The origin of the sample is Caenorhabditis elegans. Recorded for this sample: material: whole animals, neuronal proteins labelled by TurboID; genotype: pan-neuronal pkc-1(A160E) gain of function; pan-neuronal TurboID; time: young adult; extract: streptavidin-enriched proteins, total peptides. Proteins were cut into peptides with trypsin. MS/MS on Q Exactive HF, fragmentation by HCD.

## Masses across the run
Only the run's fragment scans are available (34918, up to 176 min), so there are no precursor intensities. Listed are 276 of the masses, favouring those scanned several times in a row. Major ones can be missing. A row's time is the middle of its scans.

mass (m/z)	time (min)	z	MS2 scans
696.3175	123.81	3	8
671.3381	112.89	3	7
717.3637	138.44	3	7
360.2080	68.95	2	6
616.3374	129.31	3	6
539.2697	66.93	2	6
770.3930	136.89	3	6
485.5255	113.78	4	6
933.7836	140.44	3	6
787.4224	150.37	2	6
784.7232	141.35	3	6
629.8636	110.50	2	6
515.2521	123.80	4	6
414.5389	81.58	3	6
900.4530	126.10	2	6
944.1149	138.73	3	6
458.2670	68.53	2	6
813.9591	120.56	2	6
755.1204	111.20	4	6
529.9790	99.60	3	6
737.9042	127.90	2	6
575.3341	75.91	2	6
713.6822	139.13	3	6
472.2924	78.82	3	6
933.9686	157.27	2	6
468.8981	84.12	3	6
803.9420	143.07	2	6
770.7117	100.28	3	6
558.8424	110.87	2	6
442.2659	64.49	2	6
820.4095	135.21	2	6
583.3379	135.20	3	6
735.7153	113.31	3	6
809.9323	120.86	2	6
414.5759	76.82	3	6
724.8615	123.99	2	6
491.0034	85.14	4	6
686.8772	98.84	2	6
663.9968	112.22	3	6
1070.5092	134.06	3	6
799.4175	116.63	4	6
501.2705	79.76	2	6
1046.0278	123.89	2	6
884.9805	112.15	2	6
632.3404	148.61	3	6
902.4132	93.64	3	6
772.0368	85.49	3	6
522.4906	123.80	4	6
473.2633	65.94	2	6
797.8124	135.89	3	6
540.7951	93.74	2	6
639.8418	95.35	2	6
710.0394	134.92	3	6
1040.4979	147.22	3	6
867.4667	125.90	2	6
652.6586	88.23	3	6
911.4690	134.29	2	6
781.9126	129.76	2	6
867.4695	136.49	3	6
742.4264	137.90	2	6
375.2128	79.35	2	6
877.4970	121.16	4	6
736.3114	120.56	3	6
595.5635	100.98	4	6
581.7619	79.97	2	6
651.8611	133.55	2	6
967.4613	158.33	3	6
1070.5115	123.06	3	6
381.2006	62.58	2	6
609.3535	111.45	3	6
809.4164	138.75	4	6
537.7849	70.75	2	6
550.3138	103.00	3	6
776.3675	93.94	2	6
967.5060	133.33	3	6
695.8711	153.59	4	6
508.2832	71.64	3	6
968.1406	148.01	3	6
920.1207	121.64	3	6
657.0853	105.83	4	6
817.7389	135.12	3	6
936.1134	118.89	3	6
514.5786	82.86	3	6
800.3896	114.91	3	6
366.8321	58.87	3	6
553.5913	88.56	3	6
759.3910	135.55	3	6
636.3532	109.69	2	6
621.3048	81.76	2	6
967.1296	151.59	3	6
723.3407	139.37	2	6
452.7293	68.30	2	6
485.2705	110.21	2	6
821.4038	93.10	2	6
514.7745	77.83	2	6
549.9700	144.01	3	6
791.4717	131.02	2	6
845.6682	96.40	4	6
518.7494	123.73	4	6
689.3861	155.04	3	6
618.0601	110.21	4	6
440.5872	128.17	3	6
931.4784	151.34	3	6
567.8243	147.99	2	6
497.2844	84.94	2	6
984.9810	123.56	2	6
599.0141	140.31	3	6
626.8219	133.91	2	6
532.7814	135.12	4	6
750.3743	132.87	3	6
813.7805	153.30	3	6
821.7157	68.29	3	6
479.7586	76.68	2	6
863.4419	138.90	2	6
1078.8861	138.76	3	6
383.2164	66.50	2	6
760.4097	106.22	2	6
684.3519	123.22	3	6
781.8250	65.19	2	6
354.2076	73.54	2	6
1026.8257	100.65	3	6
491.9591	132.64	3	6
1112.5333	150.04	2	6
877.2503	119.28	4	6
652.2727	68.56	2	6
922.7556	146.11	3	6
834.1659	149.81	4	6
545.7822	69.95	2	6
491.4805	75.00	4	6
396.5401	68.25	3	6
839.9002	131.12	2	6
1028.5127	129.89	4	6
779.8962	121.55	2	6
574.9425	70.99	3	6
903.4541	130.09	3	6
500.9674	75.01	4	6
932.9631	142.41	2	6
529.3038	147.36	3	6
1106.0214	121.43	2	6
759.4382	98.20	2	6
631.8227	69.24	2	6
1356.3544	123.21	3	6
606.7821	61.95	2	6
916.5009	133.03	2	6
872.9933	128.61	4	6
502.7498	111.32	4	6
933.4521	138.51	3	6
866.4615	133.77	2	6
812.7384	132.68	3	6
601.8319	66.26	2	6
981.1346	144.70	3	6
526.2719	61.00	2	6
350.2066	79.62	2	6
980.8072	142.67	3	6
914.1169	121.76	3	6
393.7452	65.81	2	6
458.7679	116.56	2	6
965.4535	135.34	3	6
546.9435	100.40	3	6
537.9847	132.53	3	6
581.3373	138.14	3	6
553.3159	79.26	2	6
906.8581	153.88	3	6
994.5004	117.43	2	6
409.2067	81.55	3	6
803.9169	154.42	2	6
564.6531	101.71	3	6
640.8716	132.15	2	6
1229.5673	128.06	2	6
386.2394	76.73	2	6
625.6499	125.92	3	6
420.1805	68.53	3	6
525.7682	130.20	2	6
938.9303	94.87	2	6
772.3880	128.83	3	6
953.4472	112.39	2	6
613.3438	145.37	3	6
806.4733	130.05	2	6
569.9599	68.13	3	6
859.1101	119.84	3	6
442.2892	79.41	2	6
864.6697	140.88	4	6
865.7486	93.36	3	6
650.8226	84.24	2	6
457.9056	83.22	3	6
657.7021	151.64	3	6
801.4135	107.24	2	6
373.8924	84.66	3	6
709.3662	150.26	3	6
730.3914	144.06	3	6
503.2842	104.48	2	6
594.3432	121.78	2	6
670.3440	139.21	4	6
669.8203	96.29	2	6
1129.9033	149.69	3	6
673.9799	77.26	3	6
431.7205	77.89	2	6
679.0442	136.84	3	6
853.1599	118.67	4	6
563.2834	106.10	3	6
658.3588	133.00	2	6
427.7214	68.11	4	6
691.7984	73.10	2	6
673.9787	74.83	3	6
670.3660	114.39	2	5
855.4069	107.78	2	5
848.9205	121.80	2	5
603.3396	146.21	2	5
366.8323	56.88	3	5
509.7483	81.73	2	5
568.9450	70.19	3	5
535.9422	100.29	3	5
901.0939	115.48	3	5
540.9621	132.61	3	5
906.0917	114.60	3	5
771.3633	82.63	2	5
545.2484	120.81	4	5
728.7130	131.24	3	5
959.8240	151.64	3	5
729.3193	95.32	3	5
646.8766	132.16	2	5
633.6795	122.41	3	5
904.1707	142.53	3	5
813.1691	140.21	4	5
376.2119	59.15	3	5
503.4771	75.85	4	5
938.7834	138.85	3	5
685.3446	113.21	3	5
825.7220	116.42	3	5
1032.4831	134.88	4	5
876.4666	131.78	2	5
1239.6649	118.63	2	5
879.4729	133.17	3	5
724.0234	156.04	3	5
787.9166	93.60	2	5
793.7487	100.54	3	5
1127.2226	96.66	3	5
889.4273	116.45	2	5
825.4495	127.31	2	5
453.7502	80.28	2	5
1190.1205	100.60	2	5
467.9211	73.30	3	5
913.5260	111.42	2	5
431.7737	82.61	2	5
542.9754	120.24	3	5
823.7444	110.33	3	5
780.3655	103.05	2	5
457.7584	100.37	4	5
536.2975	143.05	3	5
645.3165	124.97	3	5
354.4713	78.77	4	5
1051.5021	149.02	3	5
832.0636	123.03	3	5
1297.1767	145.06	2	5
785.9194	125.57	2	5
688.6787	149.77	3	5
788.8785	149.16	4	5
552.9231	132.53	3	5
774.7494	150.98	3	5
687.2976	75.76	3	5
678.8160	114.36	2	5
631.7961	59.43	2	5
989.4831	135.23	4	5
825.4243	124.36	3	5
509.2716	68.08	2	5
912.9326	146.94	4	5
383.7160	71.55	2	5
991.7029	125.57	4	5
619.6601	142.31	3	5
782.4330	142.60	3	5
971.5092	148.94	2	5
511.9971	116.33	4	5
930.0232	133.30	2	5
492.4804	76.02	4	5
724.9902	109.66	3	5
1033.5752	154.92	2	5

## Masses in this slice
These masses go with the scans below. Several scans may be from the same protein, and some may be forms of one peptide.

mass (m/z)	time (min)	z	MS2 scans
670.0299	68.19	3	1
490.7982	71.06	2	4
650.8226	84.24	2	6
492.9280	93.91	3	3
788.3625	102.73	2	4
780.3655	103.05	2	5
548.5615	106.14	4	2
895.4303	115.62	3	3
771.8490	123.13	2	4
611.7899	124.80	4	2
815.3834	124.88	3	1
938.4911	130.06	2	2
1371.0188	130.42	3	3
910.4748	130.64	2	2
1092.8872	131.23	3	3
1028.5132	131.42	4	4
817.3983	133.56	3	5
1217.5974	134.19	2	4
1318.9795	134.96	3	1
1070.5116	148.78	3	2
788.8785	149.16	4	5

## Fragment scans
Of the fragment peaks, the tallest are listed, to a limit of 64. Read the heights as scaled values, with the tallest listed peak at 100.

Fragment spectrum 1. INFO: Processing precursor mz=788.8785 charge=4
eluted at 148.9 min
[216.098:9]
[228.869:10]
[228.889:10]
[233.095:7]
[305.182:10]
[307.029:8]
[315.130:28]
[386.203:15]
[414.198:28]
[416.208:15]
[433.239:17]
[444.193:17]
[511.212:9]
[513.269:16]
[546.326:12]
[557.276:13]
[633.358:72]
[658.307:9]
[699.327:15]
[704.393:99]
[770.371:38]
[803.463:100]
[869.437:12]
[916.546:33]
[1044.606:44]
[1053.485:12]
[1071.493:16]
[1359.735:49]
Leading candidate: AGADVVDAAVDSMSGMTSQPSMGAIVASLQGTK
Est. probability: 99%
Peak assignments:
- 216.098: internal-SQ
- 233.095: internal-MT
- 305.182: y3+
- 315.130: b4+
- 386.203: a5+
- 414.198: b5+
- 433.239: y4+
- 444.193: internal-QPSM
- 513.269: b6+
- 546.326: y5+
- 557.276: internal-PSMGAI
- 633.358: y6+
- 699.327: b8+
- 704.393: y7+
- 770.371: b9+
- 803.463: y8+
- 869.437: b10+
- 916.546: y9+
- 1044.606: y11+
- 1053.485: b12-H2O+
- 1071.493: b12+
- 1359.735: y14+

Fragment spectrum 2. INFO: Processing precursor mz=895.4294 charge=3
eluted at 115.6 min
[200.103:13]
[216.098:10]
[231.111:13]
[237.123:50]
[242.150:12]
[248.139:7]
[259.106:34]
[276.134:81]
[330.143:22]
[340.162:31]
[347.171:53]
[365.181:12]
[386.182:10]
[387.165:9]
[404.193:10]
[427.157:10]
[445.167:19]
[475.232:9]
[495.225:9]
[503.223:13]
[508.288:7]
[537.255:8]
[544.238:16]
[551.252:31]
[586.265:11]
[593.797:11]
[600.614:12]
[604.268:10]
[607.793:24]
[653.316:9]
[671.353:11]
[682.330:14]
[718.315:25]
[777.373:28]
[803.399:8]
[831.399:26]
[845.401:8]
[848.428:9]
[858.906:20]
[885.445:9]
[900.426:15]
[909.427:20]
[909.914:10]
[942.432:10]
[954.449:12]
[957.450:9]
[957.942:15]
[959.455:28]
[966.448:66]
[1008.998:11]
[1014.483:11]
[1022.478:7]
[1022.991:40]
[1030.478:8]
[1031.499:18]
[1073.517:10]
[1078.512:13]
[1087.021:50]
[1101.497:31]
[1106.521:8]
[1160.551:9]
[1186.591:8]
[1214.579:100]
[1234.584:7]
Leading candidate: SGNADVYKHEIPGGQYTNLQFQAF
Est. probability: 99%
Peak assignments:
- 200.103: internal-QA
- 216.098: internal-TN
- 231.111: a3+
- 237.123: y2+
- 242.150: internal-LQ
- 248.139: internal-QF-CO
- 259.106: b3+
- 276.134: internal-QF
- 330.143: b4+
- 340.162: internal-PGGQ
- 347.171: y3-H2O+
- 365.181: y3+
- 404.193: internal-QFQ
- 427.157: b5-H2O+
- 445.167: b5+
- 475.232: internal-QFQA
- 495.225: y4-NH3+
- 503.223: internal-PGGQY
- 508.288: internal-KHEI
- 544.238: b6+
- 551.252: b10++
- 607.793: b11++
- 777.373: b15++
- 858.906: b16++
- 900.426: b17-H2O++
- 909.427: b17++
- 954.449: b9-H2O+
- 957.450: b18-H2O++
- 957.942: b18-NH3++
- 966.448: b18++
- 1014.483: b19-NH3++
- 1022.991: b19++
- 1078.512: b20-NH3++
- 1087.021: b20++
- 1101.497: b10+
- 1160.551: b21++
- 1186.591: a11+
- 1214.579: b11+

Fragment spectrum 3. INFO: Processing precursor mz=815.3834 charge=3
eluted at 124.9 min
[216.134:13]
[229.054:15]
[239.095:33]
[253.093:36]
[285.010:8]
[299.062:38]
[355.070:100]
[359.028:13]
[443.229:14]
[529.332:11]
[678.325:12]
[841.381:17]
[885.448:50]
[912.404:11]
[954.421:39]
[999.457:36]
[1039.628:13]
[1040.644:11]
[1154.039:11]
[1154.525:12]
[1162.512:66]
Leading candidate: HDTGLSLDDISKYSAYWESTR
Est. probability: 90%
Peak assignments:
- 216.134: internal-SK
- 253.093: b2+
- 678.325: y5+
- 841.381: y6+
- 912.404: y7+
- 954.421: b9+
- 999.457: y8+
- 1154.039: y20++
- 1154.525: b11+
- 1162.512: y9+

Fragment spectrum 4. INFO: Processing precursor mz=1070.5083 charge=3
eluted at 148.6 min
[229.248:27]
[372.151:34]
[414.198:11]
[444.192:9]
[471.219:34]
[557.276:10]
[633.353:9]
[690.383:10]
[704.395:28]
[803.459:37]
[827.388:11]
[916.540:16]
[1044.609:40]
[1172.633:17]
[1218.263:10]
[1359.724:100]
Leading candidate: (cam)-AGADVVDAAVDSMSGMTSQPSMGAIVASLQGTK
Est. probability: 30%
Runners-up: AGAD(cam)VVDAAVDSMSGMTSQPSMGAIVASLQGTK [5%]
The peaks do not settle the modification site.
Peak assignments (first sequence):
- 372.151: b4+
- 414.198: internal-TSQP
- 444.192: internal-QPSM
- 471.219: b5+
- 557.276: internal-PSMGAI
- 633.353: y6+
- 704.395: y7+
- 803.459: y8+
- 827.388: b9+
- 916.540: y9+
- 1044.609: y11+
- 1359.724: y14+

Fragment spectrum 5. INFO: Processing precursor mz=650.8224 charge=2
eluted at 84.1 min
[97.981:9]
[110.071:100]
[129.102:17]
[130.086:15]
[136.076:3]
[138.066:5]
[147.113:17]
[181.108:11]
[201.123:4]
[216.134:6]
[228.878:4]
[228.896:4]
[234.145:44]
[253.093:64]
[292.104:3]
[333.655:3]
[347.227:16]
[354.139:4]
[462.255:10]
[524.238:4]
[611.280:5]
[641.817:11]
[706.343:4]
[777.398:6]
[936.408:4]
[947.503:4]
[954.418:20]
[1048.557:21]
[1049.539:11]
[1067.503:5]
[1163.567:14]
Leading candidate: HDTGLSLDDISK
Est. probability: 99%
Peak assignments:
- 110.071: H immonium
- 129.102: y1-H2O+
- 130.086: y1-NH3+
- 147.113: y1+
- 201.123: internal-LS
- 216.134: y2-H2O+
- 234.145: y2+
- 253.093: b2+
- 347.227: y3+
- 354.139: b3+
- 462.255: y4+
- 524.238: b5+
- 611.280: b6+
- 641.817: p-H2O++
- 706.343: b7-H2O+
- 777.398: y7+
- 936.408: b9-H2O+
- 947.503: y9+
- 954.418: b9+
- 1048.557: y10+
- 1067.503: b10+
- 1163.567: y11+

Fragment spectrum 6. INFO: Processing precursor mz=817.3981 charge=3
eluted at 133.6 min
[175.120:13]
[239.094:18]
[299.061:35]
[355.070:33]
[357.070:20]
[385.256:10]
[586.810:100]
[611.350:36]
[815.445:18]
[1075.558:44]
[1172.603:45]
Leading candidate: SVVDFM(ox)QGNVGQPPYGFPEPLR
Est. probability: 90%
Peak assignments:
- 175.120: y1+
- 385.256: y3+
- 586.810: y10++
- 611.350: y5+
- 815.445: y7+
- 1075.558: y9+
- 1172.603: y10+

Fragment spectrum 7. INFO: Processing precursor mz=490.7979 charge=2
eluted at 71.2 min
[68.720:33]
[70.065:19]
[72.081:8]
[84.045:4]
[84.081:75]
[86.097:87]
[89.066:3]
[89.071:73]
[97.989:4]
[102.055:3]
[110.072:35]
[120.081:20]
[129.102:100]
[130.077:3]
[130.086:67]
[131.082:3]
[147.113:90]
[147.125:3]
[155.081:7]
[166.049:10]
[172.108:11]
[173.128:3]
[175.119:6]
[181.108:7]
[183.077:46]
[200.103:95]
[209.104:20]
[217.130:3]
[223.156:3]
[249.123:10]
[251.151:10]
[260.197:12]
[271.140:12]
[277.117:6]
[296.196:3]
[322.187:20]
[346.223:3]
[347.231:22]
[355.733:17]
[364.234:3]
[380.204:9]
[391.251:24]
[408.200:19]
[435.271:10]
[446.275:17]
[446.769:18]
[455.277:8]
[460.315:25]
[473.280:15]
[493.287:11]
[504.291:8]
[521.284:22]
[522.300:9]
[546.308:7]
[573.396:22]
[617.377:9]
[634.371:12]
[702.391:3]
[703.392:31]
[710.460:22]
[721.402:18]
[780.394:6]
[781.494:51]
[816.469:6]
Leading candidate: AQAHILSIK
Est. probability: 99%
Peak assignments:
- 84.045: Q-NH3 immonium
- 84.081: K-NH3 immonium
- 86.097: L/I immonium
- 110.072: H immonium
- 129.102: y1-H2O+
- 130.086: y1-NH3+
- 147.113: y1+
- 172.108: a2+
- 181.108: internal-AH-CO
- 183.077: b2-NH3+
- 200.103: b2+
- 209.104: internal-AH
- 223.156: internal-HI-CO
- 251.151: internal-HI
- 260.197: y2+
- 271.140: b3+
- 322.187: internal-AHI
- 347.231: y3+
- 355.733: y6++
- 364.234: internal-HIL
- 380.204: a4+
- 391.251: y7++
- 408.200: b4+
- 435.271: internal-AHIL
- 446.275: y8-H2O++
- 446.769: y8-NH3++
- 455.277: y8++
- 460.315: y4+
- 493.287: a5+
- 521.284: b5+
- 573.396: y5+
- 634.371: b6+
- 703.392: b7-H2O+
- 710.460: y6+
- 721.402: b7+
- 781.494: y7+
- 816.469: b8-H2O+

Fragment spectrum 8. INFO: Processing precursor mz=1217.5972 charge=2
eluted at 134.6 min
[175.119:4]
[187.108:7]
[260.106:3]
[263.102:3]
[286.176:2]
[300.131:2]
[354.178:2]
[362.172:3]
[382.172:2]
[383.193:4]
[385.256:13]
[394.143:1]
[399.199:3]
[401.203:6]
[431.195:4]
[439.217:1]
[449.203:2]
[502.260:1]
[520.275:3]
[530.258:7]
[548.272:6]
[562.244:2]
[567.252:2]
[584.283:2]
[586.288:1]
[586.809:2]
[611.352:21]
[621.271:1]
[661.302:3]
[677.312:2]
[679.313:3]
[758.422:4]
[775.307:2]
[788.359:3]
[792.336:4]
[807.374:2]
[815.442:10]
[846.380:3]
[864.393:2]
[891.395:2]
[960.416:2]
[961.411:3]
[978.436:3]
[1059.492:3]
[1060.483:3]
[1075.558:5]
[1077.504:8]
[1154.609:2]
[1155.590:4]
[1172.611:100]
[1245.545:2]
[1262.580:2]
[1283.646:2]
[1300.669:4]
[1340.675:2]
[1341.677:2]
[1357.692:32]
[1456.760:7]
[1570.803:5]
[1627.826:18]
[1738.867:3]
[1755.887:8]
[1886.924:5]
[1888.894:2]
Against scan 6, the neutral mass is about 15.99 Da lighter. The peaks in common include scan 6's y1+, y3+, y5+, y7+, y9+ and y10+.
Leading candidate: SVVDFMQGNVGQPPYGFPEPLR
Est. probability: 99%
Peak assignments:
- 175.119: y1+
- 187.108: b2+
- 260.106: internal-MQ
- 263.102: internal-DF
- 286.176: b3+
- 300.131: internal-QGN
- 362.172: internal-VDF
- 383.193: b4-H2O+
- 385.256: y3+
- 394.143: internal-DFM
- 399.199: internal-QGNV
- 401.203: b4+
- 431.195: internal-GFPE
- 520.275: a5+
- 530.258: b5-H2O+
- 548.272: b5+
- 611.352: y5+
- 661.302: b6-H2O+
- 679.313: b6+
- 758.422: y6+
- 807.374: b7+
- 815.442: y7+
- 846.380: b8-H2O+
- 864.393: b8+
- 960.416: b9-H2O+
- 961.411: b9-NH3+
- 978.436: b9+
- 1059.492: b10-H2O+
- 1060.483: b10-NH3+
- 1075.558: y9+
- 1077.504: b10+
- 1154.609: y10-H2O+
- 1155.590: y10-NH3+
- 1172.611: y10+
- 1262.580: b12+
- 1283.646: y11-NH3+
- 1300.669: y11+
- 1340.675: y12-NH3+
- 1341.677: y12-NH3+ isotope
- 1357.692: y12+
- 1456.760: y13+
- 1570.803: y14+
- 1627.826: y15+
- 1738.867: y16-NH3+
- 1755.887: y16+
- 1886.924: y17+

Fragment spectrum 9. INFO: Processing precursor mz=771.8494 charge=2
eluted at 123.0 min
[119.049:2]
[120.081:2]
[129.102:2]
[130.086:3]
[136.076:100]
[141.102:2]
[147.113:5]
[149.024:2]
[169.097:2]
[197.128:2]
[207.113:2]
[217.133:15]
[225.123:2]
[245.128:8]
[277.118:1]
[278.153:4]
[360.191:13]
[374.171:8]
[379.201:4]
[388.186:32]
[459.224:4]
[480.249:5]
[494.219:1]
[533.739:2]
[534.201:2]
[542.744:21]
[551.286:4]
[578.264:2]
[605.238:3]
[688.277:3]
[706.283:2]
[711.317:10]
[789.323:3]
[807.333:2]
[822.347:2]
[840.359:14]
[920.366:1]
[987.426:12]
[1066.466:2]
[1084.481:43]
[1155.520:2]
Leading candidate: (pyro)-QLYAPFEC(cam)ATTMK
Est. probability: 99%
Peak assignments:
- 120.081: F immonium
- 129.102: y1-H2O+
- 130.086: y1-NH3+
- 136.076: Y immonium
- 141.102: internal-AP-CO
- 147.113: y1+
- 169.097: internal-AP
- 197.128: a2+
- 207.113: b2-H2O+
- 217.133: internal-PF-CO
- 225.123: b2+
- 245.128: internal-PF
- 277.118: internal-FE
- 278.153: y2+
- 360.191: a3+
- 374.171: internal-PFE
- 379.201: y3+
- 388.186: b3+
- 459.224: b4+
- 480.249: y4+
- 494.219: y8++
- 533.739: y9-H2O++
- 534.201: internal-PFEC(cam)
- 542.744: y9++
- 551.286: y5+
- 578.264: y10++
- 605.238: internal-PFEC(cam)A
- 706.283: internal-PFEC(cam)AT
- 711.317: y6+
- 822.347: y7-H2O+
- 840.359: y7+
- 987.426: y8+
- 1066.466: y9-H2O+
- 1084.481: y9+
- 1155.520: y10+

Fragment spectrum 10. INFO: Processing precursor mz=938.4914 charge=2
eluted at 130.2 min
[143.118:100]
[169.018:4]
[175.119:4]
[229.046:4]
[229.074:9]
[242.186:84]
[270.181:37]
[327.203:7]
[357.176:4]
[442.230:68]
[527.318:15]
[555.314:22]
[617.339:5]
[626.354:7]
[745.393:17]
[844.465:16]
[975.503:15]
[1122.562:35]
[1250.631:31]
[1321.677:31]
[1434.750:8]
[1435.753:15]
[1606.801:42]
Leading candidate: (cam)-IVGDLAQFMVQNNLTR
Est. probability: 70%
Peak assignments:
- 143.118: a1+
- 175.119: y1+
- 242.186: a2+
- 270.181: b2+
- 327.203: b3+
- 357.176: internal-GDLA
- 442.230: b4+
- 527.318: a5+
- 555.314: b5+
- 617.339: y5+
- 626.354: b6+
- 745.393: y6+
- 844.465: y7+
- 975.503: y8+
- 1122.562: y9+
- 1250.631: y10+
- 1321.677: y11+
- 1434.750: y12+
- 1606.801: y14+

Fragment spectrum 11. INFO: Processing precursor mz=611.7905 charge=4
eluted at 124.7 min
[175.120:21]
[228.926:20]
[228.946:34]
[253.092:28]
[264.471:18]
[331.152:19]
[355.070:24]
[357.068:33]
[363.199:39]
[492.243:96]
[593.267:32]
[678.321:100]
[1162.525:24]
The same neutral mass as scan 3, at another charge and at about the same time. Recurring here: scan 3's b2+, y5+ and y9+.
Leading candidate: HDTGLSLDDISKYSAYWESTR
Est. probability: 90%
Peak assignments:
- 175.120: y1+
- 253.092: b2+
- 331.152: y5-NH3++
- 363.199: y3+
- 492.243: y4+
- 593.267: b6-H2O+
- 678.321: y5+
- 1162.525: y9+

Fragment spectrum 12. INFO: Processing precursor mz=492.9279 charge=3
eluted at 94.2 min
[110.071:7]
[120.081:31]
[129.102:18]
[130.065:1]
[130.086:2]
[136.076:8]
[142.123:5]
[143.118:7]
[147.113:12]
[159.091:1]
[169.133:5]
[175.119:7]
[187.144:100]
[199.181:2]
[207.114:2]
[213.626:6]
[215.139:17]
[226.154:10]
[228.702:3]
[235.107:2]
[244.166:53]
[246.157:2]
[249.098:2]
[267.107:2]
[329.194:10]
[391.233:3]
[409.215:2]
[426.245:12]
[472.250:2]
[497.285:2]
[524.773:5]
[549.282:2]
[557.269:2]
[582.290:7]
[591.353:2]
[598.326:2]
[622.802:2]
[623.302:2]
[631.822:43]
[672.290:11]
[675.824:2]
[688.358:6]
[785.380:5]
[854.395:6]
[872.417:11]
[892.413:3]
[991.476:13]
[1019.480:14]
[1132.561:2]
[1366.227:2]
Leading candidate: TLVDRADDLSFPK
Est. probability: 99%
Peak assignments:
- 120.081: F immonium
- 129.102: y1-H2O+
- 130.086: y1-NH3+
- 147.113: y1+
- 187.144: a2+
- 207.114: internal-SF-CO
- 215.139: b2+
- 226.154: y2-H2O+
- 235.107: internal-SF
- 244.166: y2+
- 391.233: y3+
- 524.773: y9++
- 582.290: y10++
- 591.353: y5+
- 623.302: y11-NH3++
- 631.822: y11++
- 688.358: y12++

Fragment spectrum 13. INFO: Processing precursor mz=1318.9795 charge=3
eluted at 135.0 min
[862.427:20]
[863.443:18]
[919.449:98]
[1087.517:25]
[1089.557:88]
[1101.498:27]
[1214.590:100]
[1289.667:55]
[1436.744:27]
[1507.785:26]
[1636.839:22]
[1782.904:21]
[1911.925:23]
Compared with scan 2, this peptide measures about 1270.65 Da heavier. Recurring here: that scan's b10+ and b11+. Shifted by that mass: scan 2's y2+ to 1507.785 (y14+ here).
Leading candidate: SGNADVYKHEIPGGQYTNLQFQAFSLGLGPQFDEVK
Est. probability: 90%
Peak assignments:
- 862.427: y7+
- 919.449: y8+
- 1089.557: y10+
- 1101.498: b10+
- 1214.590: b11+
- 1289.667: y12+
- 1436.744: y13+
- 1507.785: y14+
- 1782.904: y16+

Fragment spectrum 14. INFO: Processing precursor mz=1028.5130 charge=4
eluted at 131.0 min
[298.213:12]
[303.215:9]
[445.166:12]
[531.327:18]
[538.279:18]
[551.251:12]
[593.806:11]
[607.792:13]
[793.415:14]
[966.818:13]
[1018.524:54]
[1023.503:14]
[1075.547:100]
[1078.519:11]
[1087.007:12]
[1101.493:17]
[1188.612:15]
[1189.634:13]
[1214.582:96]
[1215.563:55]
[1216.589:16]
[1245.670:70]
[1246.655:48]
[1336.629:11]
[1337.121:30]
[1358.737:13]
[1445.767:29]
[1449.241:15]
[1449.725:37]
Against scan 13, this peptide measures about 156.11 Da heavier. Shared peaks include scan 13's b10+ and b11+. Shifted by that mass: that scan's y7+ to 1018.524 (y8+ here), y8+ to 1075.547 (y9+ here), y10+ to 1245.670 (y11+ here), y12+ to 1445.767 (y13+ here).
Leading candidate: SGNADVYKHEIPGGQYTNLQFQAFSLGLGPQFDEVKR
Est. probability: 90%
Peak assignments:
- 303.215: y2+
- 445.166: b5+
- 531.327: y4+
- 538.279: y9++
- 551.251: b10++
- 607.792: b11++
- 793.415: y6+
- 1018.524: y8+
- 1075.547: y9+
- 1078.519: b20-NH3++
- 1087.007: b20++
- 1101.493: b10+
- 1214.582: b11+
- 1215.563: b22-H2O++
- 1245.670: y11+
- 1358.737: y12+
- 1445.767: y13+
- 1449.241: y26++

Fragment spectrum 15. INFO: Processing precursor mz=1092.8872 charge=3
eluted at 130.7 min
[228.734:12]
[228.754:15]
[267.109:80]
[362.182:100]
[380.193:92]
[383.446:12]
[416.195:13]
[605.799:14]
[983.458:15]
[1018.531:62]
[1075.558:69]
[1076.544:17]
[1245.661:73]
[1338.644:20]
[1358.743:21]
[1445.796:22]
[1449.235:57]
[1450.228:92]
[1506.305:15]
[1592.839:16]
Against scan 14, this peptide measures about 834.38 Da lighter. The peaks in common include that scan's y8+, y9+, y11+, y12+ and y26++. Shifted by that mass: scan 14's b10+ to 267.109 (b2+ here), b11+ to 380.193 (b3+ here).
Leading candidate: HEIPGGQYTNLQFQAFSLGLGPQFDEVKR
Est. probability: 90%
Peak assignments:
- 267.109: b2+
- 362.182: b3-H2O+
- 380.193: b3+
- 605.799: b11++
- 983.458: b9+
- 1018.531: y8+
- 1075.558: y9+
- 1245.661: y11+
- 1338.644: b12+
- 1358.743: y12+
- 1449.235: y26++
- 1592.839: y14+

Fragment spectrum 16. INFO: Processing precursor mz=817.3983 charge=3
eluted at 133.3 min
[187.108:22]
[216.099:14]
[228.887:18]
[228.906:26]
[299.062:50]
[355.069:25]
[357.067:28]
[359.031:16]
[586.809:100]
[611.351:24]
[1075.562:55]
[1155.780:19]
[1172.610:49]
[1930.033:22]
The same precursor as scan 6 and at about the same time. Recurring here: scan 6's y5+, y9+, y10+ and y10++.
Leading candidate: SVVDFM(ox)QGNVGQPPYGFPEPLR
Est. probability: 60%
Peak assignments:
- 187.108: b2+
- 586.809: y10++
- 611.351: y5+
- 1075.562: y9+
- 1172.610: y10+

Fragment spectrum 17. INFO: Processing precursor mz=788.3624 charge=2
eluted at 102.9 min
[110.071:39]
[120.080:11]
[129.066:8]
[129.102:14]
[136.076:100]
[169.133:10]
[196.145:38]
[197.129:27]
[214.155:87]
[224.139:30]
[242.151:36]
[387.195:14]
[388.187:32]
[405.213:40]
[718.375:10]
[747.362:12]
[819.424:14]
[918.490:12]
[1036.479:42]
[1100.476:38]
Leading candidate: QLYAPFEC(cam)ATTM(ox)K
Est. probability: 90%
Peak assignments:
- 120.080: F immonium
- 129.102: y1-H2O+
- 136.076: Y immonium
- 214.155: a2+
- 224.139: b2-H2O+
- 242.151: b2+
- 387.195: b3-H2O+
- 388.187: b3-NH3+
- 405.213: b3+
- 1036.479: y9-CH4SO+
- 1100.476: y9+

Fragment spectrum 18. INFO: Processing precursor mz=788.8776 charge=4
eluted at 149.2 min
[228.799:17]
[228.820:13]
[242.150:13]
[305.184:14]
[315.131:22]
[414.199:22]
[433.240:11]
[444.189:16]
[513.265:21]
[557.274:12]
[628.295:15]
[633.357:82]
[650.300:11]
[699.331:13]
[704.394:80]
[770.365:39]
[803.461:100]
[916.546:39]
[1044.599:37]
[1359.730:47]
The same precursor as scan 1 and at about the same time. Recurring here: scan 1's y3+, y4+, y6+, y7+, y8+, y9+, y11+ and y14+.
Leading candidate: AGADVVDAAVDSMSGMTSQPSMGAIVASLQGTK
Est. probability: 90%
Peak assignments:
- 242.150: internal-LQ
- 305.184: y3+
- 315.131: b4+
- 414.199: b5+
- 433.240: y4+
- 444.189: internal-QPSM
- 513.265: b6+
- 557.274: internal-PSMGAI
- 628.295: b7+
- 633.357: y6+
- 699.331: b8+
- 704.394: y7+
- 770.365: b9+
- 803.461: y8+
- 916.546: y9+
- 1044.599: y11+
- 1359.730: y14+

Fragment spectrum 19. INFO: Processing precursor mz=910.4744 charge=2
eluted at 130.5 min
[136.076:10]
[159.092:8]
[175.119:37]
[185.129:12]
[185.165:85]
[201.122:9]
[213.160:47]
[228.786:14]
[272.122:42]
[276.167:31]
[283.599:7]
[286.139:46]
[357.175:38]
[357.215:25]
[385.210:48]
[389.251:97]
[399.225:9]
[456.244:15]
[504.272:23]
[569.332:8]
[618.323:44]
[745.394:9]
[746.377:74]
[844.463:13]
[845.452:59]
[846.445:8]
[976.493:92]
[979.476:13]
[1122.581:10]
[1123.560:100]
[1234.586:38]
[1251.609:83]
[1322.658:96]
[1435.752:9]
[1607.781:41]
Leading candidate: IVGDLAQFMVQNN(deam)LTR
Est. probability: 95%
Peak assignments:
- 175.119: y1+
- 185.129: internal-LA
- 185.165: a2+
- 213.160: b2+
- 272.122: internal-VGD
- 276.167: y2+
- 286.139: internal-GDL
- 357.175: internal-GDLA
- 357.215: a4+
- 385.210: b4+
- 389.251: y3+
- 504.272: y4+
- 569.332: b6+
- 618.323: y5+
- 746.377: y6+
- 844.463: b8+
- 845.452: y7+
- 976.493: y8+
- 1123.560: y9+
- 1234.586: y10-NH3+
- 1251.609: y10+
- 1322.658: y11+
- 1435.752: y12+
- 1607.781: y14+

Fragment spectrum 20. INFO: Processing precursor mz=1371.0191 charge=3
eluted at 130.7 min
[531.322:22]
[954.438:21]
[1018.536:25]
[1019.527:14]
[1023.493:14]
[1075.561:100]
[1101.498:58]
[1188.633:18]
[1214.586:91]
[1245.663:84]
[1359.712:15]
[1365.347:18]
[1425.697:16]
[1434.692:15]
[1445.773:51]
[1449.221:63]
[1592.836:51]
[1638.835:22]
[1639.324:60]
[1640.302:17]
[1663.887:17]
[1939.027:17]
The same neutral mass as scan 14, in a different charge state and at about the same time. Shared peaks include that scan's b10+, b11+, y4+, y8+, y9+, y11+, y13+ and y26++.
Leading candidate: SGNADVYKHEIPGGQYTNLQFQAFSLGLGPQFDEVKR
Est. probability: 90%
Peak assignments:
- 531.322: y4+
- 954.438: b9-H2O+
- 1018.536: y8+
- 1075.561: y9+
- 1101.498: b10+
- 1188.633: y10+
- 1214.586: b11+
- 1245.663: y11+
- 1365.347: p-NH3+++
- 1425.697: b14+
- 1445.773: y13+
- 1449.221: y26++
- 1592.836: y14+
- 1638.835: y29++
- 1639.324: y29++ isotope
- 1663.887: y15+
- 1939.027: y17+

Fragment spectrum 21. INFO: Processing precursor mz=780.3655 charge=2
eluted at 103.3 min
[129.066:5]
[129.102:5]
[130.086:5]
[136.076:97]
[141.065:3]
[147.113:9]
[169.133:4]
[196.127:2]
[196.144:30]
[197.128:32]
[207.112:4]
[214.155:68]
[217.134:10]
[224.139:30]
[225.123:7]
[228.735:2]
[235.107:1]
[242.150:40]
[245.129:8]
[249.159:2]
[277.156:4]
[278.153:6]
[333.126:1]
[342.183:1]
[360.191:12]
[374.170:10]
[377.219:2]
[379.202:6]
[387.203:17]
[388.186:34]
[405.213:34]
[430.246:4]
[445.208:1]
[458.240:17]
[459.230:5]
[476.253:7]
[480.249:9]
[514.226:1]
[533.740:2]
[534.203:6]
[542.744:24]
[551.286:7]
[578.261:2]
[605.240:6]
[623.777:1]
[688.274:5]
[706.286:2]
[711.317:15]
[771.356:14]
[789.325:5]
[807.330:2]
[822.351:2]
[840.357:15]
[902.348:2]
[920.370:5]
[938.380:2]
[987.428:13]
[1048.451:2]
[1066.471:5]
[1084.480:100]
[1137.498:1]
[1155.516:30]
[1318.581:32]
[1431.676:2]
Relative to scan 17, this peptide measures about 15.99 Da lighter. The peaks in common include that scan's b2+ and b3+. Shifted by that mass: scan 17's y9+ to 1084.480.
Leading candidate: QLYAPFEC(cam)ATTMK
Est. probability: 99%
Peak assignments:
- 129.102: y1-H2O+
- 130.086: y1-NH3+
- 136.076: Y immonium
- 147.113: y1+
- 207.112: internal-YA-CO
- 214.155: a2+
- 217.134: internal-PF-CO
- 224.139: b2-H2O+
- 225.123: b2-NH3+
- 235.107: internal-YA
- 242.150: b2+
- 245.129: internal-PF
- 249.159: internal-LY-CO
- 277.156: internal-LY
- 278.153: y2+
- 374.170: internal-PFE
- 377.219: a3+
- 379.202: y3+
- 387.203: b3-H2O+
- 388.186: b3-NH3+
- 405.213: b3+
- 445.208: internal-APFE
- 458.240: b4-H2O+
- 476.253: b4+
- 480.249: y4+
- 533.740: y9-H2O++
- 534.203: internal-PFEC(cam)
- 542.744: y9++
- 551.286: y5+
- 578.261: y10++
- 605.240: internal-PFEC(cam)A
- 706.286: internal-PFEC(cam)AT
- 711.317: y6+
- 771.356: p-H2O++
- 822.351: y7-H2O+
- 840.357: y7+
- 987.428: y8+
- 1066.471: y9-H2O+
- 1084.480: y9+
- 1137.498: y10-H2O+
- 1155.516: y10+
- 1318.581: y11+
- 1431.676: y12+

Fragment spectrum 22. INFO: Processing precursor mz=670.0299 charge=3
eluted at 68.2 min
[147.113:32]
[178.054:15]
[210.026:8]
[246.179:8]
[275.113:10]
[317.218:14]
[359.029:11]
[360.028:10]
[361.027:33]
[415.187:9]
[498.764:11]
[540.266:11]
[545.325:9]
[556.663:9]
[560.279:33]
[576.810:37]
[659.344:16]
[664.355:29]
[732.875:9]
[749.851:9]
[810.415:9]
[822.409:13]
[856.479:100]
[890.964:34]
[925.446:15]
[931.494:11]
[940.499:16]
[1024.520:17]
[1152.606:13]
Leading candidate: KVDGRPGENAKPVDLDAVK
Est. probability: 90%
Peak assignments:
- 147.113: y1+
- 246.179: y2+
- 317.218: y3+
- 540.266: internal-PVDLD
- 545.325: y5+
- 576.810: b11++
- 664.355: p-NH3+++
- 822.409: b8-NH3+
- 856.479: y8+
- 890.964: y17++
- 931.494: b18++
- 940.499: y18++
- 1024.520: b10+
- 1152.606: b11+

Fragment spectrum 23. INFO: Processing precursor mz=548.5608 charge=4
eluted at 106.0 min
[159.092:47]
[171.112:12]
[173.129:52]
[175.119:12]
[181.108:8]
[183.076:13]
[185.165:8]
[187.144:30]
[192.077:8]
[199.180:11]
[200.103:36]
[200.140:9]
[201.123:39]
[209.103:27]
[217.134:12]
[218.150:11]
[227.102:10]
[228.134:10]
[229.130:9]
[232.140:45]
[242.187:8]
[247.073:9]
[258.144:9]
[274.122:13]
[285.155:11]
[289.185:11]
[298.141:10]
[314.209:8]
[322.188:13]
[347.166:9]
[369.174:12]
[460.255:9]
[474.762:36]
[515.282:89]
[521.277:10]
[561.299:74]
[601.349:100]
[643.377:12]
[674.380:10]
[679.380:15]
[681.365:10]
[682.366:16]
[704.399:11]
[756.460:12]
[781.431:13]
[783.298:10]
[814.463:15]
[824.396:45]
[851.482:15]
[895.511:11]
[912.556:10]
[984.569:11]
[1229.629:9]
Leading candidate: AQAHILSIKDMAGVLKPEAAK
Est. probability: 99%
Peak assignments:
- 183.076: b2-NH3+
- 200.103: b2+
- 200.140: y2-H2O+
- 201.123: y2-NH3+
- 218.150: y2+
- 228.134: internal-AGV
- 258.144: y5++
- 289.185: y3+
- 298.141: internal-PEA
- 314.209: internal-ILS
- 322.188: y6++
- 369.174: internal-PEAA
- 515.282: y5+
- 521.277: b5+
- 643.377: y6+
- 679.380: y13++
- 682.366: b20+++
- 756.460: y7+
- 895.511: y9-NH3+
- 912.556: y9+

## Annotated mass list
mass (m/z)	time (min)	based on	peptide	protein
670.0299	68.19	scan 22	KVDGRPGENAKPVDLDAVK	pyc-1
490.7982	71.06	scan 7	AQAHILSIK	pyc-1
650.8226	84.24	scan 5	HDTGLSLDDISK	pyc-1
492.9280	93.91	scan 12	TLVDRADDLSFPK	pyc-1
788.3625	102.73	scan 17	QLYAPFEC(cam)ATTM(ox)K	pyc-1
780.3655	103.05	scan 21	QLYAPFEC(cam)ATTMK	pyc-1
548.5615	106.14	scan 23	AQAHILSIKDMAGVLKPEAAK	pyc-1
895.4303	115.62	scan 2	SGNADVYKHEIPGGQYTNLQFQAF	pyc-1
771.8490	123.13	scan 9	(pyro)-QLYAPFEC(cam)ATTMK	pyc-1
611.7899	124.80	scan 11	HDTGLSLDDISKYSAYWESTR	pyc-1
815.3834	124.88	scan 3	HDTGLSLDDISKYSAYWESTR	pyc-1
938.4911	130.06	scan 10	(cam)-IVGDLAQFMVQNNLTR (uncertain)	pyc-1, if the peptide is right
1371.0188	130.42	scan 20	SGNADVYKHEIPGGQYTNLQFQAFSLGLGPQFDEVKR	pyc-1
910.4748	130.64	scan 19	IVGDLAQFMVQNN(deam)LTR	pyc-1
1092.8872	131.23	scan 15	HEIPGGQYTNLQFQAFSLGLGPQFDEVKR	pyc-1
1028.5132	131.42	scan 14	SGNADVYKHEIPGGQYTNLQFQAFSLGLGPQFDEVKR	pyc-1
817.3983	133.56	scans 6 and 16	SVVDFM(ox)QGNVGQPPYGFPEPLR	pyc-1
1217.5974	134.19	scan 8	SVVDFMQGNVGQPPYGFPEPLR	pyc-1
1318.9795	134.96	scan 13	SGNADVYKHEIPGGQYTNLQFQAFSLGLGPQFDEVK	pyc-1
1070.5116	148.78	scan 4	(cam)-AGADVVDAAVDSMSGMTSQPSMGAIVASLQGTK (only a guess)	pyc-1, if the peptide is right
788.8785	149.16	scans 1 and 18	AGADVVDAAVDSMSGMTSQPSMGAIVASLQGTK	pyc-1

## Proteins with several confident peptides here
- Scans 1, 2, 3, 5, 6, 7, 8, 9, 11, 12, 13, 14, 15, 17, 18, 19, 20, 21, 22 and 23: 14 peptides of Pyruvate carboxylase 1 (pyc-1, O17732). These scans cover residues 729-749, 785-888, 909-924, 926-960 and 969-987 of its 1175 residues. Scans 4, 10 and 16 may belong here too.